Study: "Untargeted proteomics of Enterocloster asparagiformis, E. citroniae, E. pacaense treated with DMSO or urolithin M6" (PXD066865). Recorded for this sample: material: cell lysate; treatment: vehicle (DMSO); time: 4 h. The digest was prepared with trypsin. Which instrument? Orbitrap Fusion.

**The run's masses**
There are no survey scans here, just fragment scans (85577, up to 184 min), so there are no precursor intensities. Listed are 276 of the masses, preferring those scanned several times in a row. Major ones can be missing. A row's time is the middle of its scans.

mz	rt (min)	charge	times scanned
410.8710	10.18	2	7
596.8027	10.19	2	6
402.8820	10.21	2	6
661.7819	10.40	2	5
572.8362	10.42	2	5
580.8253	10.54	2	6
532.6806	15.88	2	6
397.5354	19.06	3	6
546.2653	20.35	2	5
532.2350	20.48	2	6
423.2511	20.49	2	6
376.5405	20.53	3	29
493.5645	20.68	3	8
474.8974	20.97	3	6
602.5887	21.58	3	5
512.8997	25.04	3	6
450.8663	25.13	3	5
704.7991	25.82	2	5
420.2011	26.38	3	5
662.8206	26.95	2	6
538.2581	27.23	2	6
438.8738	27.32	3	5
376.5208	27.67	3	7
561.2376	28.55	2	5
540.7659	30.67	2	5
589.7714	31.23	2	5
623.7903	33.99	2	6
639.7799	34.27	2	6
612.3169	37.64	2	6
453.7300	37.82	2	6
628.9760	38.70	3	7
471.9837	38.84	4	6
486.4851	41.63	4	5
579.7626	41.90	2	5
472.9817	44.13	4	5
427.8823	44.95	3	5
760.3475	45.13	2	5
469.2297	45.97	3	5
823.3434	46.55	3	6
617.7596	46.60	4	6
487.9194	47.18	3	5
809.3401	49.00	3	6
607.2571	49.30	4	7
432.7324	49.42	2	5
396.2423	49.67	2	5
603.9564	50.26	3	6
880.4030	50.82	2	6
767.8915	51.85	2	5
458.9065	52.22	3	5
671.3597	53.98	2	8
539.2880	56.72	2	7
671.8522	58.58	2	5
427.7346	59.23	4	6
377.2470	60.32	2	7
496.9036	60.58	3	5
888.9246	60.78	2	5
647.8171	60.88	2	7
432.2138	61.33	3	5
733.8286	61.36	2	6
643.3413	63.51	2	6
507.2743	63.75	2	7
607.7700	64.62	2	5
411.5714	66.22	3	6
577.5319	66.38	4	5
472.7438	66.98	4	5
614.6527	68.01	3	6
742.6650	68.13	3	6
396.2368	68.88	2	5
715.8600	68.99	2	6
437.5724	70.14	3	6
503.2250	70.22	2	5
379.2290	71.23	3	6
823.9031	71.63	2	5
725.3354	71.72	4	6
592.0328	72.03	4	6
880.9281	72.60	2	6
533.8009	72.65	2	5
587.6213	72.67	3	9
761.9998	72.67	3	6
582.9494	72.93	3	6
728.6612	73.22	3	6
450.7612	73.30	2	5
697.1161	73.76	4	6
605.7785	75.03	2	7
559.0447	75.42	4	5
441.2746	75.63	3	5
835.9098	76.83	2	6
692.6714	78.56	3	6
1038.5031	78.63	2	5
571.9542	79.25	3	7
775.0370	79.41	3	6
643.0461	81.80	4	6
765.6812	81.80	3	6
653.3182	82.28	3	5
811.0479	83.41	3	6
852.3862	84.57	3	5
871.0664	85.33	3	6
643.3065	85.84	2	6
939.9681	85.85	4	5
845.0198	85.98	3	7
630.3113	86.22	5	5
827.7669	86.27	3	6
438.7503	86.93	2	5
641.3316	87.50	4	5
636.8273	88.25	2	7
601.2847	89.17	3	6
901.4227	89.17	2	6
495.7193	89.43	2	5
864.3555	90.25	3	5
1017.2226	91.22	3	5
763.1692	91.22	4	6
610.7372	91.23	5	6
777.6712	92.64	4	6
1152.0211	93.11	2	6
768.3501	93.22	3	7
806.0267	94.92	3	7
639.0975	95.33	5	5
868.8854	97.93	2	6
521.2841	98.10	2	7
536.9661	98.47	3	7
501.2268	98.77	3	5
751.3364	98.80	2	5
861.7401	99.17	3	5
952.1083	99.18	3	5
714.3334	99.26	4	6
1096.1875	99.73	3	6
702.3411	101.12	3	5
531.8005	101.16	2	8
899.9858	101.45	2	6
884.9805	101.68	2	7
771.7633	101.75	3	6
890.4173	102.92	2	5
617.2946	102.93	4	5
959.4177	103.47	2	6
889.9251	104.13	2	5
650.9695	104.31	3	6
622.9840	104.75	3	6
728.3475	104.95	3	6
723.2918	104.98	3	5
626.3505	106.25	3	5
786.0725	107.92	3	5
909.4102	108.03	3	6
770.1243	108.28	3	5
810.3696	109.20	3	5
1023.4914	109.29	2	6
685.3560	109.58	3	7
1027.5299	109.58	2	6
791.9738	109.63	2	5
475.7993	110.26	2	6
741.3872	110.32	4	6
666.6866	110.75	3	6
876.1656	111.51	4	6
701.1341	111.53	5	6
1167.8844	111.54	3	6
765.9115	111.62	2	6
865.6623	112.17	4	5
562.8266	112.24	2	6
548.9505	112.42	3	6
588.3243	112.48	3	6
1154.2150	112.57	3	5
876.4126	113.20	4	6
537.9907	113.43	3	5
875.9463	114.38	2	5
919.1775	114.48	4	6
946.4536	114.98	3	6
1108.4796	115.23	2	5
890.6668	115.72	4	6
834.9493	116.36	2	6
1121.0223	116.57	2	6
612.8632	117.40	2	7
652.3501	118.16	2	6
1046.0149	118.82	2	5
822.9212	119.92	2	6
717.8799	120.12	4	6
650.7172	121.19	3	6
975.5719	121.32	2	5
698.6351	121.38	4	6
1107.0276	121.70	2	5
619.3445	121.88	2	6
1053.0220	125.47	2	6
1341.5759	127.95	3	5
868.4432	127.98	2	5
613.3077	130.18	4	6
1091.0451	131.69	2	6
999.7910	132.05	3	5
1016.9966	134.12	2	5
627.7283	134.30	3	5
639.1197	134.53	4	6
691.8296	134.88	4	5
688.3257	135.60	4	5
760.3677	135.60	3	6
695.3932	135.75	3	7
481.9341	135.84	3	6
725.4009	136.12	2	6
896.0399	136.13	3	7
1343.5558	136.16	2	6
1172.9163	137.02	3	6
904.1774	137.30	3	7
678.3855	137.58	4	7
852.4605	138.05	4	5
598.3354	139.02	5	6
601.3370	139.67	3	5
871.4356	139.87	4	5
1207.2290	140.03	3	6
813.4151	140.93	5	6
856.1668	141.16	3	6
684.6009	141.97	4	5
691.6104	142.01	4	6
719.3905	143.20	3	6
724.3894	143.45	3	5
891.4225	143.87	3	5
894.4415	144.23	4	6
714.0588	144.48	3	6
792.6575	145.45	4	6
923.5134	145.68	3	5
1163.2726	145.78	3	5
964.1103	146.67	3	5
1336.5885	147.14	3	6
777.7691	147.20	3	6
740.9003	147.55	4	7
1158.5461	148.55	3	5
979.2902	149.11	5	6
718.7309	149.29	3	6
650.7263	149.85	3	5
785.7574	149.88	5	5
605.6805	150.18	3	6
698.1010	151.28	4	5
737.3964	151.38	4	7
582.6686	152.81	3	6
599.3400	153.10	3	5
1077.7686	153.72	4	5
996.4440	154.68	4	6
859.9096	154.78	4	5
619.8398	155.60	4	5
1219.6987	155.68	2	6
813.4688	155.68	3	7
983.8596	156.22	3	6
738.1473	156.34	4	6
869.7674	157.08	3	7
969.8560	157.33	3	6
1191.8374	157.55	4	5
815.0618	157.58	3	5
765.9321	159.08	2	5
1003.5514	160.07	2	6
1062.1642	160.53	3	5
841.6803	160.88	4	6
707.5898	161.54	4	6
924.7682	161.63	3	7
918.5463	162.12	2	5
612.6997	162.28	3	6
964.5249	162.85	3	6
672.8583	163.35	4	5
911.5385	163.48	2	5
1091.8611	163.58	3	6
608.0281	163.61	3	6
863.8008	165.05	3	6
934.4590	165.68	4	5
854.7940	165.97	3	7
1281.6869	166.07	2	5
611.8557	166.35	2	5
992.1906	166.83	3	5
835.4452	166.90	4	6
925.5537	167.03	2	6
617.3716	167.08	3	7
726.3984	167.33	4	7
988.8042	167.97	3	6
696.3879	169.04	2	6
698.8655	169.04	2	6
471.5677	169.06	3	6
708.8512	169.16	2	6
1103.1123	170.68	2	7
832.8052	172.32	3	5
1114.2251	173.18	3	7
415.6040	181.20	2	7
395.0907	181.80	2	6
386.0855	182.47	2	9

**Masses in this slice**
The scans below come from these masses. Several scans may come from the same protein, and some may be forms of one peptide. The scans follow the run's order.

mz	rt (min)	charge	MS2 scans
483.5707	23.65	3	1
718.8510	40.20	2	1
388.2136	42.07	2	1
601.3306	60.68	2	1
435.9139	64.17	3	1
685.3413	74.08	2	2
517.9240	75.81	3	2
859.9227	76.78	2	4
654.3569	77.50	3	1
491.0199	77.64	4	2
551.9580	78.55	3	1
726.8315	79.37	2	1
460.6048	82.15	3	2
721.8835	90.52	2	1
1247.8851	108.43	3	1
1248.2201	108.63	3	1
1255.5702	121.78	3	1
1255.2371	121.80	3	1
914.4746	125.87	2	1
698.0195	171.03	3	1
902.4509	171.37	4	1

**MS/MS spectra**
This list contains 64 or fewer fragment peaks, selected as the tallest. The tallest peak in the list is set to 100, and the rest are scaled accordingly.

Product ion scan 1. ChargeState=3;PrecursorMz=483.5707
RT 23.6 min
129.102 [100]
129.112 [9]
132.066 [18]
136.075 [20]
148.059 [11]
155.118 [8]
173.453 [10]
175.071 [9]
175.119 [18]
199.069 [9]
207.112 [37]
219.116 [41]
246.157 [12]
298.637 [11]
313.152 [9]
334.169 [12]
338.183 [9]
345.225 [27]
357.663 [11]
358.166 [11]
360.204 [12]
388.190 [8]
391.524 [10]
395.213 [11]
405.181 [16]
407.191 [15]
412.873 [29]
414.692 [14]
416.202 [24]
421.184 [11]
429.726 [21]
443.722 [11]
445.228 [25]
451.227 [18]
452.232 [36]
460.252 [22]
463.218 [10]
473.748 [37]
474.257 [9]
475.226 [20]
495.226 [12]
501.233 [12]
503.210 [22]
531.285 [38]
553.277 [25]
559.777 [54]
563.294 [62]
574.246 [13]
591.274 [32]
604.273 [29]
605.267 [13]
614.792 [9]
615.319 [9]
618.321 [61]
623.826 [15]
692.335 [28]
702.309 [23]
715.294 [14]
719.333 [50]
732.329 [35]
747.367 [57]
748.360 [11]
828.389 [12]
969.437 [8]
First choice: DSKGDAKESADVAR, almost certain
Assignments:
129.112 → R immonium
175.071 → a2
175.119 → y1
246.157 → y2
313.152 → b3-H2O
345.225 → y3
388.190 → b4
407.191 → b8-H2O++
416.202 → b8++
429.726 → y8-NH3++
445.228 → y13+++
460.252 → y4
473.748 → y9++
495.226 → b10++
503.210 → b5
531.285 → y5
559.777 → y11++
574.246 → b6
615.319 → y12-NH3++
618.321 → y6
623.826 → y12++
747.367 → y7

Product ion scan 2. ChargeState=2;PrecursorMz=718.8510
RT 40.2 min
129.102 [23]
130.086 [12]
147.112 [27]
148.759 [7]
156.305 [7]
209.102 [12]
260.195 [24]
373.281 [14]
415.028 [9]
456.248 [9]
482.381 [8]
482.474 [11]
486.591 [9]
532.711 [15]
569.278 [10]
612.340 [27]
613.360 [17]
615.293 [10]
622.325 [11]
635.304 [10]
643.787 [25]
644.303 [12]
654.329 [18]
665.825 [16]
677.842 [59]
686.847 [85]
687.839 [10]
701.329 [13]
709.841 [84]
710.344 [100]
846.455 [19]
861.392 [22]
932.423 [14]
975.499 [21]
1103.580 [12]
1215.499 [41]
First choice: EGM[Oxidation]KETNEEIIK, highly likely
Assignments:
129.102 → y1-H2O
130.086 → y1-NH3
147.112 → y1
260.195 → y2
373.281 → y3
532.711 → b9++
613.360 → y5-H2O
622.325 → y11-CH4SO++
654.329 → y11++
686.847 → precursor-CH4SO++
709.841 → precursor-H2O++
710.344 → precursor-NH3++
846.455 → y7
975.499 → y8
1103.580 → y9

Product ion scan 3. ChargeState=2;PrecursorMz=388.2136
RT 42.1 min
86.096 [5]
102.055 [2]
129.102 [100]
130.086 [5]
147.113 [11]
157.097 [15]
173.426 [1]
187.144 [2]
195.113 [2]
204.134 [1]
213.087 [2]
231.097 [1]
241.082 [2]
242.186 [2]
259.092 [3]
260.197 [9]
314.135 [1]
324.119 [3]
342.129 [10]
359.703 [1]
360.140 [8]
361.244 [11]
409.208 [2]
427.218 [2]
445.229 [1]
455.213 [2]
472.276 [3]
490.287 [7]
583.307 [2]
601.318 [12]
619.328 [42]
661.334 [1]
First choice: GVEETLK, highly likely
Assignments:
86.096 → L/I immonium
102.055 → E immonium
129.102 → a2
130.086 → y1-NH3
147.113 → y1
157.097 → b2
213.087 → ET-H2O internal
231.097 → ET internal
241.082 → EE-H2O internal
242.186 → y2-H2O
259.092 → EE internal
260.197 → y2
342.129 → EET-H2O internal
359.703 → y6++
360.140 → EET internal
361.244 → y3
472.276 → y4-H2O
490.287 → y4
601.318 → y5-H2O
619.328 → y5

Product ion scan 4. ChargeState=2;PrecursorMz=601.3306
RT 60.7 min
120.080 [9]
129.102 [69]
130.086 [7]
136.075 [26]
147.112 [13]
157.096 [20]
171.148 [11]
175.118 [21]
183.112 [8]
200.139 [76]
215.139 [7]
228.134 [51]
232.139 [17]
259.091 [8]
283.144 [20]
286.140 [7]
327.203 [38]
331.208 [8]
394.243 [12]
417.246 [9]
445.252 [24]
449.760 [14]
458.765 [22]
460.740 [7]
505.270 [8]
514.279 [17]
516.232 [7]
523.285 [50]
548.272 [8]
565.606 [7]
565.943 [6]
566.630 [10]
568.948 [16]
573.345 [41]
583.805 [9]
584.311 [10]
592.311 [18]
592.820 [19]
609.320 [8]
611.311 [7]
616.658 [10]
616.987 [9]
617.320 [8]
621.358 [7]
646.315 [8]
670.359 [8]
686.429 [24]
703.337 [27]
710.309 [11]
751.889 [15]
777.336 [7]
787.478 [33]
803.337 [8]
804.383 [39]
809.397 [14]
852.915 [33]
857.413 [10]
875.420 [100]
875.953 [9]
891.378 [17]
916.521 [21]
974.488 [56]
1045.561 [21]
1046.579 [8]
Compared with scan 3, the neutral mass is about 426.23 Da heavier. Shared peaks include that scan's b2. Moved by the same mass: that scan's y1 to 573.345 (y5 here), y2 to 686.429 (y6 here), y3 to 787.478 (y7 here), y4 to 916.521 (y8 here), y5 to 1045.561 (y9 here).
First choice: GVEETLKNVGR, almost certain
Assignments:
129.102 → a2
157.096 → b2
175.118 → y1
232.139 → y2
286.140 → b3
331.208 → y3
394.243 → y7++
445.252 → y4
449.760 → y8-H2O++
458.765 → y8++
505.270 → b10-H2O++
514.279 → b10++
516.232 → b5
523.285 → y9++
573.345 → y5
592.820 → precursor-NH3++
611.311 → b6-H2O
686.429 → y6
787.478 → y7
916.521 → y8
1045.561 → y9
Probable second peptide in the scan: NLVATGNDIER, charge 2, m/z 601.31; its peaks: b2 228.134, b3 327.203, y3 417.246, y5 646.315, y6 703.337, y7 804.383, y8 875.420, y9 974.488

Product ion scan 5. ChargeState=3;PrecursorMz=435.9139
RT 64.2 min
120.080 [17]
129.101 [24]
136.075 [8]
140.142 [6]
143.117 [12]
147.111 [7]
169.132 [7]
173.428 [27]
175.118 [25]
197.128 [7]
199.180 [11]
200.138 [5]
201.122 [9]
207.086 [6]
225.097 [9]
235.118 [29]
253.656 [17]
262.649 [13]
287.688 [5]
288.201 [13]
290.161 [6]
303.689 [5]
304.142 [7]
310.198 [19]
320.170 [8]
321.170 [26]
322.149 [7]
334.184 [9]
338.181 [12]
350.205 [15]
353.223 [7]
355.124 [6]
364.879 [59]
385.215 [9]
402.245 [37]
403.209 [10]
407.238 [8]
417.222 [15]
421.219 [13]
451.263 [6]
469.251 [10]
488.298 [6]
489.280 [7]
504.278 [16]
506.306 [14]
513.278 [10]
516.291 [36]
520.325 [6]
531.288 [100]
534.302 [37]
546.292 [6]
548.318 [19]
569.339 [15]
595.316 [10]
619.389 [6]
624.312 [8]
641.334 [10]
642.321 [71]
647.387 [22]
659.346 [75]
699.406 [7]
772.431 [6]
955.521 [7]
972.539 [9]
First choice: VPHSIIQENLR, almost certain
Assignments:
169.132 → a2
175.118 → y1
197.128 → b2
201.122 → SI internal
207.086 → HS-H2O internal
225.097 → HS internal
235.118 → PH internal
288.201 → y2
304.142 → PHS-H2O internal
320.170 → HSI-H2O internal
321.170 → y5-H2O++
322.149 → PHS internal
334.184 → b3
338.181 → HSI internal
385.215 → y3-NH3
402.245 → y3
403.209 → b4-H2O
421.219 → b4
451.263 → HSII internal
506.306 → a5
513.278 → y4-H2O
516.291 → b5-H2O
531.288 → y4
534.302 → b5
548.318 → PHSII internal
595.316 → y10-NH3++
619.389 → a6
641.334 → y5-H2O
642.321 → y5-NH3
647.387 → b6
659.346 → y5
772.431 → y6
955.521 → y8-NH3
972.539 → y8

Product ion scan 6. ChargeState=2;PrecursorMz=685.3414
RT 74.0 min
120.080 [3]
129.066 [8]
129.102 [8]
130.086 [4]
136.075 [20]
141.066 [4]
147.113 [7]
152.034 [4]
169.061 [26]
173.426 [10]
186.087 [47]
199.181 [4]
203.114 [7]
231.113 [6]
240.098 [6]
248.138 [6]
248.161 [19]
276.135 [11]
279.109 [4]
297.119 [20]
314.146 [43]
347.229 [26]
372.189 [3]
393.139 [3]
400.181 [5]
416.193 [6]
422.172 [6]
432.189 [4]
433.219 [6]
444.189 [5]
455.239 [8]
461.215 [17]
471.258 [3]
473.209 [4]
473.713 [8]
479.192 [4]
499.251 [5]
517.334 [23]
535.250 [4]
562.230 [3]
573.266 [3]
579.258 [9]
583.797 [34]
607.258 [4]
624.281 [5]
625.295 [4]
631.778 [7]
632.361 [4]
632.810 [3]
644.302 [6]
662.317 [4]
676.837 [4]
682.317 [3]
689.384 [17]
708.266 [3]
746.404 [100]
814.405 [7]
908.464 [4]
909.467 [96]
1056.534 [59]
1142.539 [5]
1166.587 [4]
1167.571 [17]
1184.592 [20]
First choice: GQQFYGGDGIVTK, almost certain
Assignments:
120.080 → F immonium
129.102 → y1-H2O
130.086 → y1-NH3
136.075 → Y immonium
147.113 → y1
169.061 → b2-NH3
186.087 → b2
248.138 → QF-CO internal
248.161 → y2
276.135 → QF internal
297.119 → b3-NH3
314.146 → b3
347.229 → y3
393.139 → YGGD internal
433.219 → a4
444.189 → b4-NH3
455.239 → y9++
461.215 → b4
517.334 → y5
583.797 → y11-H2O++
624.281 → b5
632.361 → y6
689.384 → y7
746.404 → y8
909.467 → y9
1056.534 → y10
1166.587 → y11-H2O
1167.571 → y11-NH3
1184.592 → y11
Probable second peptide in the scan: IIGDGVAVAPEDGR, charge 2, m/z 684.86; its peaks: y5 573.266, y6 644.302, y8 814.405, y12 1142.539

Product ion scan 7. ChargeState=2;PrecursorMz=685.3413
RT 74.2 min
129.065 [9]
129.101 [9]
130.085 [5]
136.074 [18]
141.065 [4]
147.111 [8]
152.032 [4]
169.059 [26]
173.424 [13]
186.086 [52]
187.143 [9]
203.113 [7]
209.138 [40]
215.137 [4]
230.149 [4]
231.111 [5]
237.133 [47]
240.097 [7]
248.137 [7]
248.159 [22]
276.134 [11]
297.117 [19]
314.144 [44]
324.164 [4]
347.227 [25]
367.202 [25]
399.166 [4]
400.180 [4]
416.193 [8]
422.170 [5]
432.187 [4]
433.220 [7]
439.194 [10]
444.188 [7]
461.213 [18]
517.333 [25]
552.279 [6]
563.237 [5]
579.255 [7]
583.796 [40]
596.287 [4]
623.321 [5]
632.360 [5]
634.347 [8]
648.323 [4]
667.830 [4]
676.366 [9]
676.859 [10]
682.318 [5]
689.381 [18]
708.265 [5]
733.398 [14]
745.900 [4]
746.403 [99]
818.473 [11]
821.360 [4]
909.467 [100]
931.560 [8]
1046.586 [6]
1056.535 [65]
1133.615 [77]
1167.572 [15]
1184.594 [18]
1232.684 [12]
Same precursor as scan 6 and at about the same time. The peaks in common include that scan's y3, y5, y6, y7, y8, y9, y10 and y11.
First choice: GQQFYGGDGIVTK, almost certain
Assignments:
129.101 → y1-H2O
130.085 → y1-NH3
136.074 → Y immonium
147.111 → y1
169.059 → b2-NH3
186.086 → b2
230.149 → y2-H2O
248.137 → QF-CO internal
248.159 → y2
276.134 → QF internal
297.117 → b3-NH3
314.144 → b3
347.227 → y3
433.220 → a4
444.188 → b4-NH3
461.213 → b4
517.333 → y5
583.796 → y11-H2O++
632.360 → y6
648.323 → y12-NH3++
689.381 → y7
746.403 → y8
909.467 → y9
1056.535 → y10
1167.572 → y11-NH3
1184.594 → y11
Probable second peptide in the scan: HVSDLALTVASTR, charge 2, m/z 685.38; its peaks: b2 237.133, b3 324.164, b4 439.194, b5 552.279, y6 634.347, y8 818.473, y9 931.560, y10 1046.586, y11 1133.615, y12 1232.684

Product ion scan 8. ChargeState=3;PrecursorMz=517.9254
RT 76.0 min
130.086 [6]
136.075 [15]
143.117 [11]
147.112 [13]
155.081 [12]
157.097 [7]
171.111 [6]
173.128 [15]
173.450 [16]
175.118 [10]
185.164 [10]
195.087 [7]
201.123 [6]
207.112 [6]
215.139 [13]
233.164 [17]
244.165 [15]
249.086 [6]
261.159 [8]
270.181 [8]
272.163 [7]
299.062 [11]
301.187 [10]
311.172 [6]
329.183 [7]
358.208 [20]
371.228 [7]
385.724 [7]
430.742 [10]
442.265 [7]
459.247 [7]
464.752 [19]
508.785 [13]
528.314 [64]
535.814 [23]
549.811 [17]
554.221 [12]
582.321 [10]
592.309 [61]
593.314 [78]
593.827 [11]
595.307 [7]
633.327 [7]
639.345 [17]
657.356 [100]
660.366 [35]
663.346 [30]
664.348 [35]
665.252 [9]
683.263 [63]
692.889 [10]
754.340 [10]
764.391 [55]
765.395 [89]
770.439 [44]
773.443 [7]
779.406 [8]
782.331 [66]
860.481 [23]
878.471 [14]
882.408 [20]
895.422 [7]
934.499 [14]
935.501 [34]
First choice: GHTEEEVIEGLGGPK, almost certain
Assignments:
130.086 → y1-NH3
147.112 → y1
195.087 → b2
244.165 → y2
301.187 → y3
329.183 → y7++
358.208 → y4
385.724 → y8++
528.314 → y6
554.221 → b5
639.345 → y7-H2O
657.356 → y7
665.252 → b6-H2O
683.263 → b6
754.340 → a7
770.439 → y8
782.331 → b7
895.422 → b8

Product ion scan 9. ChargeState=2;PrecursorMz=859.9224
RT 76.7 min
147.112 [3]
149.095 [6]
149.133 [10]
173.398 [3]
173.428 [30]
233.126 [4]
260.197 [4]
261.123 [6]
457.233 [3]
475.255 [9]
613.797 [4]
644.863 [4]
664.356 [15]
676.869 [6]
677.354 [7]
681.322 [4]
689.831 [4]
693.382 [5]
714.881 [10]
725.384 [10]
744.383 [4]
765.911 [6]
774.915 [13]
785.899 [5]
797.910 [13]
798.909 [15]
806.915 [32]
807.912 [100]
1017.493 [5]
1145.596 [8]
First choice: no reliable match

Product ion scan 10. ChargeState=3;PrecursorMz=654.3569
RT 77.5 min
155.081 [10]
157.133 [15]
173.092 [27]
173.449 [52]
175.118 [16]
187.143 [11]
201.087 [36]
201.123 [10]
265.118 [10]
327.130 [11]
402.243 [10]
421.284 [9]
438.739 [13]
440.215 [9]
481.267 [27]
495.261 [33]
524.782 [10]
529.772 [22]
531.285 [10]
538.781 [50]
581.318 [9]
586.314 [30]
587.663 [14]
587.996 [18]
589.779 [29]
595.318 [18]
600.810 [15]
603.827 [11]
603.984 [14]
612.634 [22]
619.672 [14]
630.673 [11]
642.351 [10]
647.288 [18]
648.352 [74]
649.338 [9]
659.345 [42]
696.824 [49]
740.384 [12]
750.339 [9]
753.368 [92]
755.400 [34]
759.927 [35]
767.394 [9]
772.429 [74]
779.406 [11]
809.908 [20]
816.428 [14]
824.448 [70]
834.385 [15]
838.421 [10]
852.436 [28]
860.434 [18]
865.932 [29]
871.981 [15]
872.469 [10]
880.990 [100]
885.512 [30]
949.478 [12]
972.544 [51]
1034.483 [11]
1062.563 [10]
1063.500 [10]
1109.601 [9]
Relative to scan 5, this peptide measures about 655.33 Da heavier. Recurring here: scan 5's y1, y3, y4, y5, y6 and y8.
First choice: AELEGRVPHSIIQENLR, almost certain
Assignments:
173.092 → a2
175.118 → y1
201.087 → b2
201.123 → SI internal
402.243 → y3
495.261 → b9++
529.772 → b10-H2O++
531.285 → y4
538.781 → b10++
586.314 → b11-H2O++
587.663 → y15+++
587.996 → y15+++ M+1
595.318 → b11++
603.827 → y10++
630.673 → y16+++
648.352 → precursor-H2O+++
659.345 → y5
755.400 → b7
759.927 → y13++
772.429 → y6
824.448 → y14++
871.981 → y15-H2O++
872.469 → y15-NH3++
880.990 → y15++
885.512 → y7
972.544 → y8
1109.601 → y9

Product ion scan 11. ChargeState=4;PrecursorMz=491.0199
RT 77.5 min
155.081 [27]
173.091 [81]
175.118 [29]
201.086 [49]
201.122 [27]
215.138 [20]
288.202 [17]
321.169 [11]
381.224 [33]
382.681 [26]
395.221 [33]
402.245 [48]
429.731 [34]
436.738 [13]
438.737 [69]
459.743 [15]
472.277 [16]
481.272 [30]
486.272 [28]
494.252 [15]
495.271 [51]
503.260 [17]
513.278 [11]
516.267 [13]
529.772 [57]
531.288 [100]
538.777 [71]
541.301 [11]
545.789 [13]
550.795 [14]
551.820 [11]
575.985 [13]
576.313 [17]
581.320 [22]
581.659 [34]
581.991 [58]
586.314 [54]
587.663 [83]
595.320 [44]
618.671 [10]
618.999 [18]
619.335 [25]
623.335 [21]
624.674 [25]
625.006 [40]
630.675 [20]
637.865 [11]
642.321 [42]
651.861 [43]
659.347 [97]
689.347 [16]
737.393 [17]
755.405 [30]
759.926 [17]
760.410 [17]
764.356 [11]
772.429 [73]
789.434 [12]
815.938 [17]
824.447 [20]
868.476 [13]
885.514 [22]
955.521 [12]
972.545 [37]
Same neutral mass as scan 10, in a different charge state and at about the same time. Shared peaks include scan 10's y5, y6, y7, y8, y13++, y14++, y15+++ and y16+++.
First choice: AELEGRVPHSIIQENLR, almost certain
Assignments:
173.091 → a2
175.118 → y1
201.086 → b2
201.122 → SI internal
288.202 → y2
321.169 → y5-H2O++
402.245 → y3
513.278 → y4-H2O
529.772 → b10-H2O++
531.288 → y4
538.777 → b10++
586.314 → b11-H2O++
587.663 → y15+++
595.320 → b11++
630.675 → y16+++
642.321 → y5-NH3
651.861 → b12++
659.347 → y5
737.393 → b7-H2O
755.405 → b7
759.926 → y13++
772.429 → y6
815.938 → y14-NH3++
824.447 → y14++
885.514 → y7
955.521 → y8-NH3
972.545 → y8

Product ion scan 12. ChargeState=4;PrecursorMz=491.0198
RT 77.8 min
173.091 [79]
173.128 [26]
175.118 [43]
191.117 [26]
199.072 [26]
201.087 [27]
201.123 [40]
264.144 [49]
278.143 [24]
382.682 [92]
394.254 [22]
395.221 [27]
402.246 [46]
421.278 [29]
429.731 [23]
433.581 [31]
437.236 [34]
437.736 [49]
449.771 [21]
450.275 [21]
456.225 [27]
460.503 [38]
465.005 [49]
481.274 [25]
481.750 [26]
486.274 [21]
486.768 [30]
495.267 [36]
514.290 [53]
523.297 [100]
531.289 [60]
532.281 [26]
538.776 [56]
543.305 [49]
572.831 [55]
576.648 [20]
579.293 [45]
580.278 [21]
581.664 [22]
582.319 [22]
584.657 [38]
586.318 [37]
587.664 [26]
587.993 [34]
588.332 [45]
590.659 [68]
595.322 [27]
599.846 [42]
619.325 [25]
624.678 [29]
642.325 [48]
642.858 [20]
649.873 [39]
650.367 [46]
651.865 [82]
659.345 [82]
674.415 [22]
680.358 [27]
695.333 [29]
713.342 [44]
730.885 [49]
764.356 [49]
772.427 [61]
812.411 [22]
The same precursor as scan 11 and at about the same time. The peaks in common include that scan's b11++, b12++, y1, y3, y4, y5, y6 and y15+++.
First choice: AELEGRVPHSIIQENLR, almost certain
Assignments:
173.091 → a2
175.118 → y1
201.087 → b2
402.246 → y3
495.267 → b9++
531.289 → y4
538.776 → b10++
586.318 → b11-H2O++
587.664 → y15+++
587.993 → y15+++ M+1
588.332 → y15+++ M+2
595.322 → b11++
642.325 → y5-NH3
642.858 → b12-H2O++
651.865 → b12++
659.345 → y5
772.427 → y6

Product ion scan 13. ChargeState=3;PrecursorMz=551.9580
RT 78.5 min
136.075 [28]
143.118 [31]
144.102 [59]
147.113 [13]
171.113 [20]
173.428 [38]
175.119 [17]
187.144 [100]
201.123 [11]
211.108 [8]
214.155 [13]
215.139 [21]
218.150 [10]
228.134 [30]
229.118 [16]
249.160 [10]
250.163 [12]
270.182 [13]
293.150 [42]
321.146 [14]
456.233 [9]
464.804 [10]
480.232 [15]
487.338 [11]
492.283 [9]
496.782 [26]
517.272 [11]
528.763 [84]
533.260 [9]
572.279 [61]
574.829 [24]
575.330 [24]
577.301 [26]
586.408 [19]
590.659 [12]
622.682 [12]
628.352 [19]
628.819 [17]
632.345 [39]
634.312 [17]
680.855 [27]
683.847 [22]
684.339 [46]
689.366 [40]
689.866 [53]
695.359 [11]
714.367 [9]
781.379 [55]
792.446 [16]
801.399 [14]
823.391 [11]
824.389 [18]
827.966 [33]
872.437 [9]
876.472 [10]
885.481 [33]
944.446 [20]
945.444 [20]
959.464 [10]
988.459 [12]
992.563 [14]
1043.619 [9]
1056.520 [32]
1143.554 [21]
First choice: GLVQISPSASHPDFAK, almost certain
Assignments:
143.118 → a2
147.113 → y1
171.113 → b2
201.123 → y2-NH3
218.150 → y2
270.182 → b3
480.232 → y9++
528.763 → y10++
572.279 → y11++
577.301 → y5
628.819 → y12++
683.847 → y13-H2O++
684.339 → y13-NH3++
714.367 → y6
801.399 → y7
872.437 → y8
959.464 → y9
1056.520 → y10
1143.554 → y11

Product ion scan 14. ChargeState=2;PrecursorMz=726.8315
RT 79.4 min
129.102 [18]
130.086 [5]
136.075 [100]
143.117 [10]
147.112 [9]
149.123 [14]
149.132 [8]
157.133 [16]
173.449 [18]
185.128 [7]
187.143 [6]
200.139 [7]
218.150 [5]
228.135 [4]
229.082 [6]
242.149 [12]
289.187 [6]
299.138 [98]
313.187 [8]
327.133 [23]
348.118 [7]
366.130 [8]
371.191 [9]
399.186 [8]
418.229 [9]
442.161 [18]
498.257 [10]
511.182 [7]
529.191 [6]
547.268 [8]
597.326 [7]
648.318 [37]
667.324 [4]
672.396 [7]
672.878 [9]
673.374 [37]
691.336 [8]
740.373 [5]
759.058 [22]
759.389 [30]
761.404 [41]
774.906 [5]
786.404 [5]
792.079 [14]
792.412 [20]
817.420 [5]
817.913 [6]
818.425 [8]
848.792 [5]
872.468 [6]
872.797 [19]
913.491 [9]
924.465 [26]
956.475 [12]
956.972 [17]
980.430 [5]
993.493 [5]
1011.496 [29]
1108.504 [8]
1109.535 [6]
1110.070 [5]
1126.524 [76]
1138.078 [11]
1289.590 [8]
First choice: YYDSYITEEAAK, almost certain
Assignments:
129.102 → y1-H2O
130.086 → y1-NH3
136.075 → Y immonium
147.112 → y1
200.139 → y2-H2O
218.150 → y2
289.187 → y3
299.138 → a2
327.133 → b2
348.118 → YDS-H2O internal
366.130 → YDS internal
418.229 → y4
442.161 → b3
511.182 → b4-H2O
529.191 → b4
547.268 → y5
648.318 → y6
761.404 → y7
924.465 → y8
993.493 → y9-H2O
1011.496 → y9
1108.504 → y10-H2O
1126.524 → y10
1289.590 → y11

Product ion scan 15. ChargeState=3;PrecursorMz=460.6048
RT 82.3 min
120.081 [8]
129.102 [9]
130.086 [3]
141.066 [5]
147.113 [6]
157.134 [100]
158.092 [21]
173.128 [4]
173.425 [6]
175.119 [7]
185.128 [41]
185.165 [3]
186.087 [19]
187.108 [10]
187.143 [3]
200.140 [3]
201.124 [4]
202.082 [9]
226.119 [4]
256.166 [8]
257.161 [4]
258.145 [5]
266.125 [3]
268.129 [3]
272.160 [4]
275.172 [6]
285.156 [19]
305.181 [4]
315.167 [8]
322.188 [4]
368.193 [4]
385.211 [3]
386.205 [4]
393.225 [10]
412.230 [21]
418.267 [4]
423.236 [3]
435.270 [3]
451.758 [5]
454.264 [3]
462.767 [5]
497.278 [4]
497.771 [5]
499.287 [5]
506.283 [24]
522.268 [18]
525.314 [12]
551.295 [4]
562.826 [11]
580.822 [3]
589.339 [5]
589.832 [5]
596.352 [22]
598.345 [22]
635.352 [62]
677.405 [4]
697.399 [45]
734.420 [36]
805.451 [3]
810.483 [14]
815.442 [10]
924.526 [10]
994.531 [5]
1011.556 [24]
First choice: ALALSNLTAIHQK, almost certain
Assignments:
129.102 → y1-H2O
130.086 → y1-NH3
147.113 → y1
157.134 → a2
173.128 → LS-CO internal
185.128 → b2
201.124 → LS internal
202.082 → SN internal
256.166 → b3
257.161 → y2-H2O
258.145 → y2-NH3
266.125 → HQ internal
272.160 → ALS internal
275.172 → y2
315.167 → LSN internal
322.188 → AIH internal
386.205 → ALSN internal
412.230 → y3
423.236 → TAIH internal
462.767 → y8++
497.278 → y9-H2O++
497.771 → y9-NH3++
506.283 → y9++
525.314 → y4
562.826 → y10++
589.339 → y11-H2O++
589.832 → y11-NH3++
596.352 → y5
598.345 → y11++
697.399 → y6
810.483 → y7
924.526 → y8
994.531 → y9-NH3
1011.556 → y9

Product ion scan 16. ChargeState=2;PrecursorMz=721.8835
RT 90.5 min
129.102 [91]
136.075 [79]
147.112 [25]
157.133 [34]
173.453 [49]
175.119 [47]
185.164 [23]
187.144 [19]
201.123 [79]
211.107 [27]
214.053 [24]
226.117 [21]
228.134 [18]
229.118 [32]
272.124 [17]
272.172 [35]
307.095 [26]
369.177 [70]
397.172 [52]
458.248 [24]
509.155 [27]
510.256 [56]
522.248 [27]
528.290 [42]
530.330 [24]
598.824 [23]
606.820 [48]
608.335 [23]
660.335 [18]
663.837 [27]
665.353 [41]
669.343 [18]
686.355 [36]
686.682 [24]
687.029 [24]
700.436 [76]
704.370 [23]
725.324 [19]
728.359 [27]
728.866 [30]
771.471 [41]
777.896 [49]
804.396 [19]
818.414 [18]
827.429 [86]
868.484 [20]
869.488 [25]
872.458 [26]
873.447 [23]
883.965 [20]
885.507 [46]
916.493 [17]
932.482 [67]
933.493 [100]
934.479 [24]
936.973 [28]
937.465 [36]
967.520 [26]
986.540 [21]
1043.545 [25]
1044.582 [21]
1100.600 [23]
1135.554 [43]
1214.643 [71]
First choice: EVGGGGTNAGLEILR, almost certain
Assignments:
175.119 → y1
201.123 → a2
211.107 → b2-H2O
229.118 → b2
530.330 → y4
598.824 → y13-H2O++
700.436 → y6
725.324 → b9-H2O
771.471 → y7
868.484 → y8-NH3
885.507 → y8
1100.600 → y11
1214.643 → y13

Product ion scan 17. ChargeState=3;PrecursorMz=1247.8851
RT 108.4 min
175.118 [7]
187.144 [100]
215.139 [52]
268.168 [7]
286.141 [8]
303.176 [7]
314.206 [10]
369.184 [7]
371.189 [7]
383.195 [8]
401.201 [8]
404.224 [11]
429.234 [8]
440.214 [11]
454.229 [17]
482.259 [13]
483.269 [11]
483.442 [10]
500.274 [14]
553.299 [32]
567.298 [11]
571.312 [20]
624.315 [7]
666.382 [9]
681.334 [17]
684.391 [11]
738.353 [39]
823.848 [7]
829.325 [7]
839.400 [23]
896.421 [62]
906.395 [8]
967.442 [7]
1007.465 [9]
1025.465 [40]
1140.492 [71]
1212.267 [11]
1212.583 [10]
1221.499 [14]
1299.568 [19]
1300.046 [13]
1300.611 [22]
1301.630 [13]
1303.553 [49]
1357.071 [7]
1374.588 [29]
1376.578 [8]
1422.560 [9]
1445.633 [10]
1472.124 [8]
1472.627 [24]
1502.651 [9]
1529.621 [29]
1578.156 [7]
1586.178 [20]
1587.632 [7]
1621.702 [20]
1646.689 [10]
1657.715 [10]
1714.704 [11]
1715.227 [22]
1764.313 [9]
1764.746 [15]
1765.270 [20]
First choice: TIVDAALDTEDRPDGFDTYGSGAAYDEGTGGGYTQR, almost certain
Assignments:
175.118 → y1
187.144 → a2
215.139 → b2
286.141 → VDA internal
303.176 → y2
314.206 → b3
401.201 → ALDT internal
404.224 → y3
429.234 → b4
482.259 → b5-H2O
500.274 → b5
553.299 → b6-H2O
567.298 → y4
571.312 → b6
624.315 → y5
666.382 → b7-H2O
681.334 → y6
684.391 → b7
738.353 → y7
823.848 → y17++
839.400 → y8
896.421 → y9
1007.465 → y10-H2O
1025.465 → y10
1140.492 → y11
1221.499 → y24++
1299.568 → y25++
1303.553 → y12
1357.071 → y26++
1374.588 → y13
1445.633 → y14
1472.124 → y28++
1472.627 → y28++ M+1
1502.651 → y15
1529.621 → y29++
1586.178 → y30++
1621.702 → y31++
1646.689 → y17
1714.704 → y33++

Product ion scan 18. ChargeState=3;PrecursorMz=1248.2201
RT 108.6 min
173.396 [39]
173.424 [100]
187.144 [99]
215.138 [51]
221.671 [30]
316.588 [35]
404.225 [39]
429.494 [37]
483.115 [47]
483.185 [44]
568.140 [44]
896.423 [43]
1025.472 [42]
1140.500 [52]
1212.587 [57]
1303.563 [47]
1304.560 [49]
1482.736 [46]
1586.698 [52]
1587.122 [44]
First choice: TIVDAALDTEDRPDGFDTYGSGAAYDEGTGGGYTQR with an M+1 precursor, about even
Assignments:
187.144 → a2
215.138 → b2
404.225 → y3
896.423 → y9
1025.472 → y10
1140.500 → y11
1303.563 → y12
1304.560 → y12 M+1

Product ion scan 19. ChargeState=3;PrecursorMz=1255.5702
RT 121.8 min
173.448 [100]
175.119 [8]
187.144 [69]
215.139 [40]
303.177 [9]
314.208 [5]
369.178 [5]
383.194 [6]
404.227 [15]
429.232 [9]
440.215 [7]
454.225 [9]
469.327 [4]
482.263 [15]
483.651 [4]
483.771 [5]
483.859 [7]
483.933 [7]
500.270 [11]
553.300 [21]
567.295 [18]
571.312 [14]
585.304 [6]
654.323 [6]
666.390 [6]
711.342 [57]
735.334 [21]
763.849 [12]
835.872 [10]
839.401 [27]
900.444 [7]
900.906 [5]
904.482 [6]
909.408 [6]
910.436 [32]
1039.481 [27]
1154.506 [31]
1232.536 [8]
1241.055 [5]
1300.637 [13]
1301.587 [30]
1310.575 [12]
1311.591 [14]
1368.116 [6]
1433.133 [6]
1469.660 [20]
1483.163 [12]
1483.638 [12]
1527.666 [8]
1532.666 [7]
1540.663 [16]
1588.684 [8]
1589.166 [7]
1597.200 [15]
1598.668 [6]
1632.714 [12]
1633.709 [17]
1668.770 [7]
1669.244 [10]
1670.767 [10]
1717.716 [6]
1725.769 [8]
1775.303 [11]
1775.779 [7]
First choice: TIVDAALDTEDRPDGFETFGSGPAFDEAQGSYTQR with an M+1 precursor, almost certain
Assignments:
175.119 → y1
187.144 → a2
215.139 → b2
303.177 → y2
314.208 → b3
404.227 → y3
429.232 → b4
482.263 → b5-H2O
500.270 → b5
553.300 → b6-H2O
567.295 → y4
571.312 → b6
654.323 → y5
666.390 → b7-H2O
711.342 → y6
735.334 → y13++
763.849 → y14++
835.872 → y16++
839.401 → y7
900.906 → y17-NH3++
909.408 → y17++
910.436 → y8
1039.481 → y9
1154.506 → y10
1232.536 → y23++
1300.637 → b12
1301.587 → y11
1310.575 → y24++
1368.116 → y25++
1469.660 → y13
1483.163 → y27++
1540.663 → y28++
1588.684 → y29-NH3++
1597.200 → y29++
1632.714 → y30++
1670.767 → y16
1725.769 → y32++
1775.303 → y33++

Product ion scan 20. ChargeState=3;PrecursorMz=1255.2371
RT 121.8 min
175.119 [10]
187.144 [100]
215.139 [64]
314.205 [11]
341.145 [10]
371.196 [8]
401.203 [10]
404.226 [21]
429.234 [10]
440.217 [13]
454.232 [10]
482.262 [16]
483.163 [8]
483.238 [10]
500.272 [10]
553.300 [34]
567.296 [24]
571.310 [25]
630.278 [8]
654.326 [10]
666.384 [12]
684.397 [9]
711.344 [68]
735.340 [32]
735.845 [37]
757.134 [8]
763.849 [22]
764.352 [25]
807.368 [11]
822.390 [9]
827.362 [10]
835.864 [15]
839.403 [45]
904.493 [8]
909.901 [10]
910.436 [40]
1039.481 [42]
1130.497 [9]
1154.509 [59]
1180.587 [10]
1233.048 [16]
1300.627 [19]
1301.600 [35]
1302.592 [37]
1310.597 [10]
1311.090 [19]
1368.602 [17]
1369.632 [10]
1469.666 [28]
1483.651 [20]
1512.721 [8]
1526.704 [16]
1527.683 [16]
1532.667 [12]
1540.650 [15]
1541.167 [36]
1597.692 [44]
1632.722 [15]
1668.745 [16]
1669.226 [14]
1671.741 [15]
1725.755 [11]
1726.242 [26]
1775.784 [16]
First choice: TIVDAALDTEDRPDGFETFGSGPAFDEAQGSYTQR, almost certain
Assignments:
175.119 → y1
187.144 → a2
215.139 → b2
314.205 → b3
371.196 → DAAL internal
401.203 → ALDT internal
404.226 → y3
429.234 → b4
482.262 → b5-H2O
500.272 → b5
553.300 → b6-H2O
567.296 → y4
571.310 → b6
654.326 → y5
666.384 → b7-H2O
684.397 → b7
711.344 → y6
735.340 → y13++
735.845 → y13++ M+1
763.849 → y14++
764.352 → y14++ M+1
807.368 → y15++
827.362 → y16-NH3++
835.864 → y16++
839.403 → y7
910.436 → y8
1039.481 → y9
1154.509 → y10
1300.627 → b12
1310.597 → y24++
1311.090 → y24++ M+1
1469.666 → y13
1512.721 → b14
1526.704 → y14
1540.650 → y28++
1632.722 → y30++
1671.741 → b32-H2O++
1725.755 → y32++
1726.242 → y32++ M+1

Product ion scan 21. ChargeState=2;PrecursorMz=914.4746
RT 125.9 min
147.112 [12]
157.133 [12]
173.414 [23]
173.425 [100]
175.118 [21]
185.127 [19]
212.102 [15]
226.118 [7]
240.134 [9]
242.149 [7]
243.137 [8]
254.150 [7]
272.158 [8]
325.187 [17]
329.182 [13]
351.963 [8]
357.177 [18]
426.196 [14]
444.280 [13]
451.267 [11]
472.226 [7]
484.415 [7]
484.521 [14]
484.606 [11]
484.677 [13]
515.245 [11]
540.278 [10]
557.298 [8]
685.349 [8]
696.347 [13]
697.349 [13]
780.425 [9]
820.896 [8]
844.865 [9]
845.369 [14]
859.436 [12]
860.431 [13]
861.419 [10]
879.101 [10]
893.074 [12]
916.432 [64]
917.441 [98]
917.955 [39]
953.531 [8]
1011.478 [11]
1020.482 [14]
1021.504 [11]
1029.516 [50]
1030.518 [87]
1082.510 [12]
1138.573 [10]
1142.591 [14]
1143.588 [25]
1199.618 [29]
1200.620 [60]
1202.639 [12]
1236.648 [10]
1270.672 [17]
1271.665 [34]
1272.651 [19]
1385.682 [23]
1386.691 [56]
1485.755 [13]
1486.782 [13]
First choice: IASAVDAGILGYNMYIR with an M+1 precursor, almost certain
Assignments:
157.133 → a2
175.118 → y1
185.127 → b2
242.149 → AGI internal
254.150 → b3-H2O
272.158 → b3
325.187 → b4-H2O
329.182 → ASAV internal
357.177 → AVDA internal
451.267 → y3
685.349 → b8
696.347 → y5
697.349 → y5 M+1
780.425 → b9-H2O
916.432 → y7
917.441 → y7 M+1
1029.516 → y8
1030.518 → y8 M+1
1142.591 → y9
1143.588 → y9 M+1
1199.618 → y10
1200.620 → y10 M+1
1385.682 → y12
1386.691 → y12 M+1

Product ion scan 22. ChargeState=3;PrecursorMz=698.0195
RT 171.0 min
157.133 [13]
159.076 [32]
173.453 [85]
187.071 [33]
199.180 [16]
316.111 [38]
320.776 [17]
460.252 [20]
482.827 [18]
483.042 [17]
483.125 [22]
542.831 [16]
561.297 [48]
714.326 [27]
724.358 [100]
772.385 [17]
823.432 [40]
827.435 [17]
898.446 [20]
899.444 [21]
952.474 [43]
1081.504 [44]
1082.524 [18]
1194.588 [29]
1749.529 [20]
First choice: DAEIDGLLALEEVYTDVAR, almost certain
Assignments:
159.076 → a2
187.071 → b2
316.111 → b3
460.252 → y4
561.297 → y5
714.326 → b7
724.358 → y6
823.432 → y7
898.446 → b9
899.444 → b9 M+1
952.474 → y8
1081.504 → y9
1194.588 → y10

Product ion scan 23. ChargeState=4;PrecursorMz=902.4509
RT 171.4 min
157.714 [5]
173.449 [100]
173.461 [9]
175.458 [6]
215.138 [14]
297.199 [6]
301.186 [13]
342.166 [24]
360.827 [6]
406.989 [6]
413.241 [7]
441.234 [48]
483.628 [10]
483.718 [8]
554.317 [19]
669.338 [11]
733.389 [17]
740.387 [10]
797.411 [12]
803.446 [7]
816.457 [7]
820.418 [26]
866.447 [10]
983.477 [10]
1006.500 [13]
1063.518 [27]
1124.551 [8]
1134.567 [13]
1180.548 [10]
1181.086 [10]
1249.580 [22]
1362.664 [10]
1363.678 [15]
First choice: unknown

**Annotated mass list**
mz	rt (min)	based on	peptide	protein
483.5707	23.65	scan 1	DSKGDAKESADVAR	Receptor family ligand-binding protein (C0D1T2)
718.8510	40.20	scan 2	EGM[Oxidation]KETNEEIIK	UPF0597 protein WMQ36_21230 (A0ABV1DAV3)
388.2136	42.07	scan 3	GVEETLK	UPF0597 protein WMQ36_21230 (A0ABV1DAV3)
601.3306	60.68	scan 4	GVEETLKNVGR	UPF0597 protein WMQ36_21230 (A0ABV1DAV3)
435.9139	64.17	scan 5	VPHSIIQENLR	DUF1700 domain-containing protein (A0A3E2VJQ0)
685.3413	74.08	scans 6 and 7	GQQFYGGDGIVTK	UPF0597 protein WMQ36_21230 (A0ABV1DAV3)
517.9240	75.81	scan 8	GHTEEEVIEGLGGPK	DUF1700 domain-containing protein (A0A3E2VJQ0)
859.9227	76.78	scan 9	unknown	-
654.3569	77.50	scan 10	AELEGRVPHSIIQENLR	DUF1700 domain-containing protein (A0A3E2VJQ0)
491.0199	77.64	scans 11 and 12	AELEGRVPHSIIQENLR	DUF1700 domain-containing protein (A0A3E2VJQ0)
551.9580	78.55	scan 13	GLVQISPSASHPDFAK	Receptor family ligand-binding protein (C0D1T2)
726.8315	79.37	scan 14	YYDSYITEEAAK	DUF1700 domain-containing protein (A0A3E2VJQ0)
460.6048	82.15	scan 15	ALALSNLTAIHQK	UPF0597 protein WMQ36_21230 (A0ABV1DAV3)
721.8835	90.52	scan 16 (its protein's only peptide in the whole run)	EVGGGGTNAGLEILR	Helix-turn-helix transcriptional regulator (A0ABV1D1L8) (rests on one peptide)
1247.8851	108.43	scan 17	TIVDAALDTEDRPDGFDTYGSGAAYDEGTGGGYTQR	DUF1700 domain-containing protein (A0A3E2VJQ0)
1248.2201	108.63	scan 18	TIVDAALDTEDRPDGFDTYGSGAAYDEGTGGGYTQR with an M+1 precursor (uncertain)	DUF1700 domain-containing protein (A0A3E2VJQ0), if the peptide is right
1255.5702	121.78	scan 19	TIVDAALDTEDRPDGFETFGSGPAFDEAQGSYTQR with an M+1 precursor	a variant or close relative of DUF1700 domain-containing protein (A0A3E2VJQ0)
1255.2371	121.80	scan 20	TIVDAALDTEDRPDGFETFGSGPAFDEAQGSYTQR	a variant or close relative of DUF1700 domain-containing protein (A0A3E2VJQ0)
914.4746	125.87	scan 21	IASAVDAGILGYNMYIR with an M+1 precursor	UPF0597 protein WMQ36_21230 (A0ABV1DAV3)
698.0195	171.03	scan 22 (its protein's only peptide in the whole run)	DAEIDGLLALEEVYTDVAR	ABC transporter Uup C-terminal domain-containing protein (C0DC27) (rests on one peptide)
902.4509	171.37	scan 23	unknown	-

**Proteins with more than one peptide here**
- Scans 1 and 13: 2 peptides of Receptor family ligand-binding protein (CLOSTASPAR_03221, C0D1T2, [Clostridium] asparagiforme). These scans cover residues 103-116 and 147-162 of its 407 residues.
- Scans 2, 3, 4, 6, 7, 15 and 21: 6 peptides of UPF0597 protein WMQ36_21230 (WMQ36_21230, A0ABV1DAV3, Enterocloster hominis). These scans cover residues 292-304, 365-405 and 409-420 of its 425 residues.
- Scans 5, 8, 10, 11, 12, 14, 17, 19 and 20: 6 peptides of DUF1700 domain-containing protein (ABID13_003166, A0A3E2VJQ0, Enterocloster citroniae) or of its close relatives. Scan 18 may belong here too.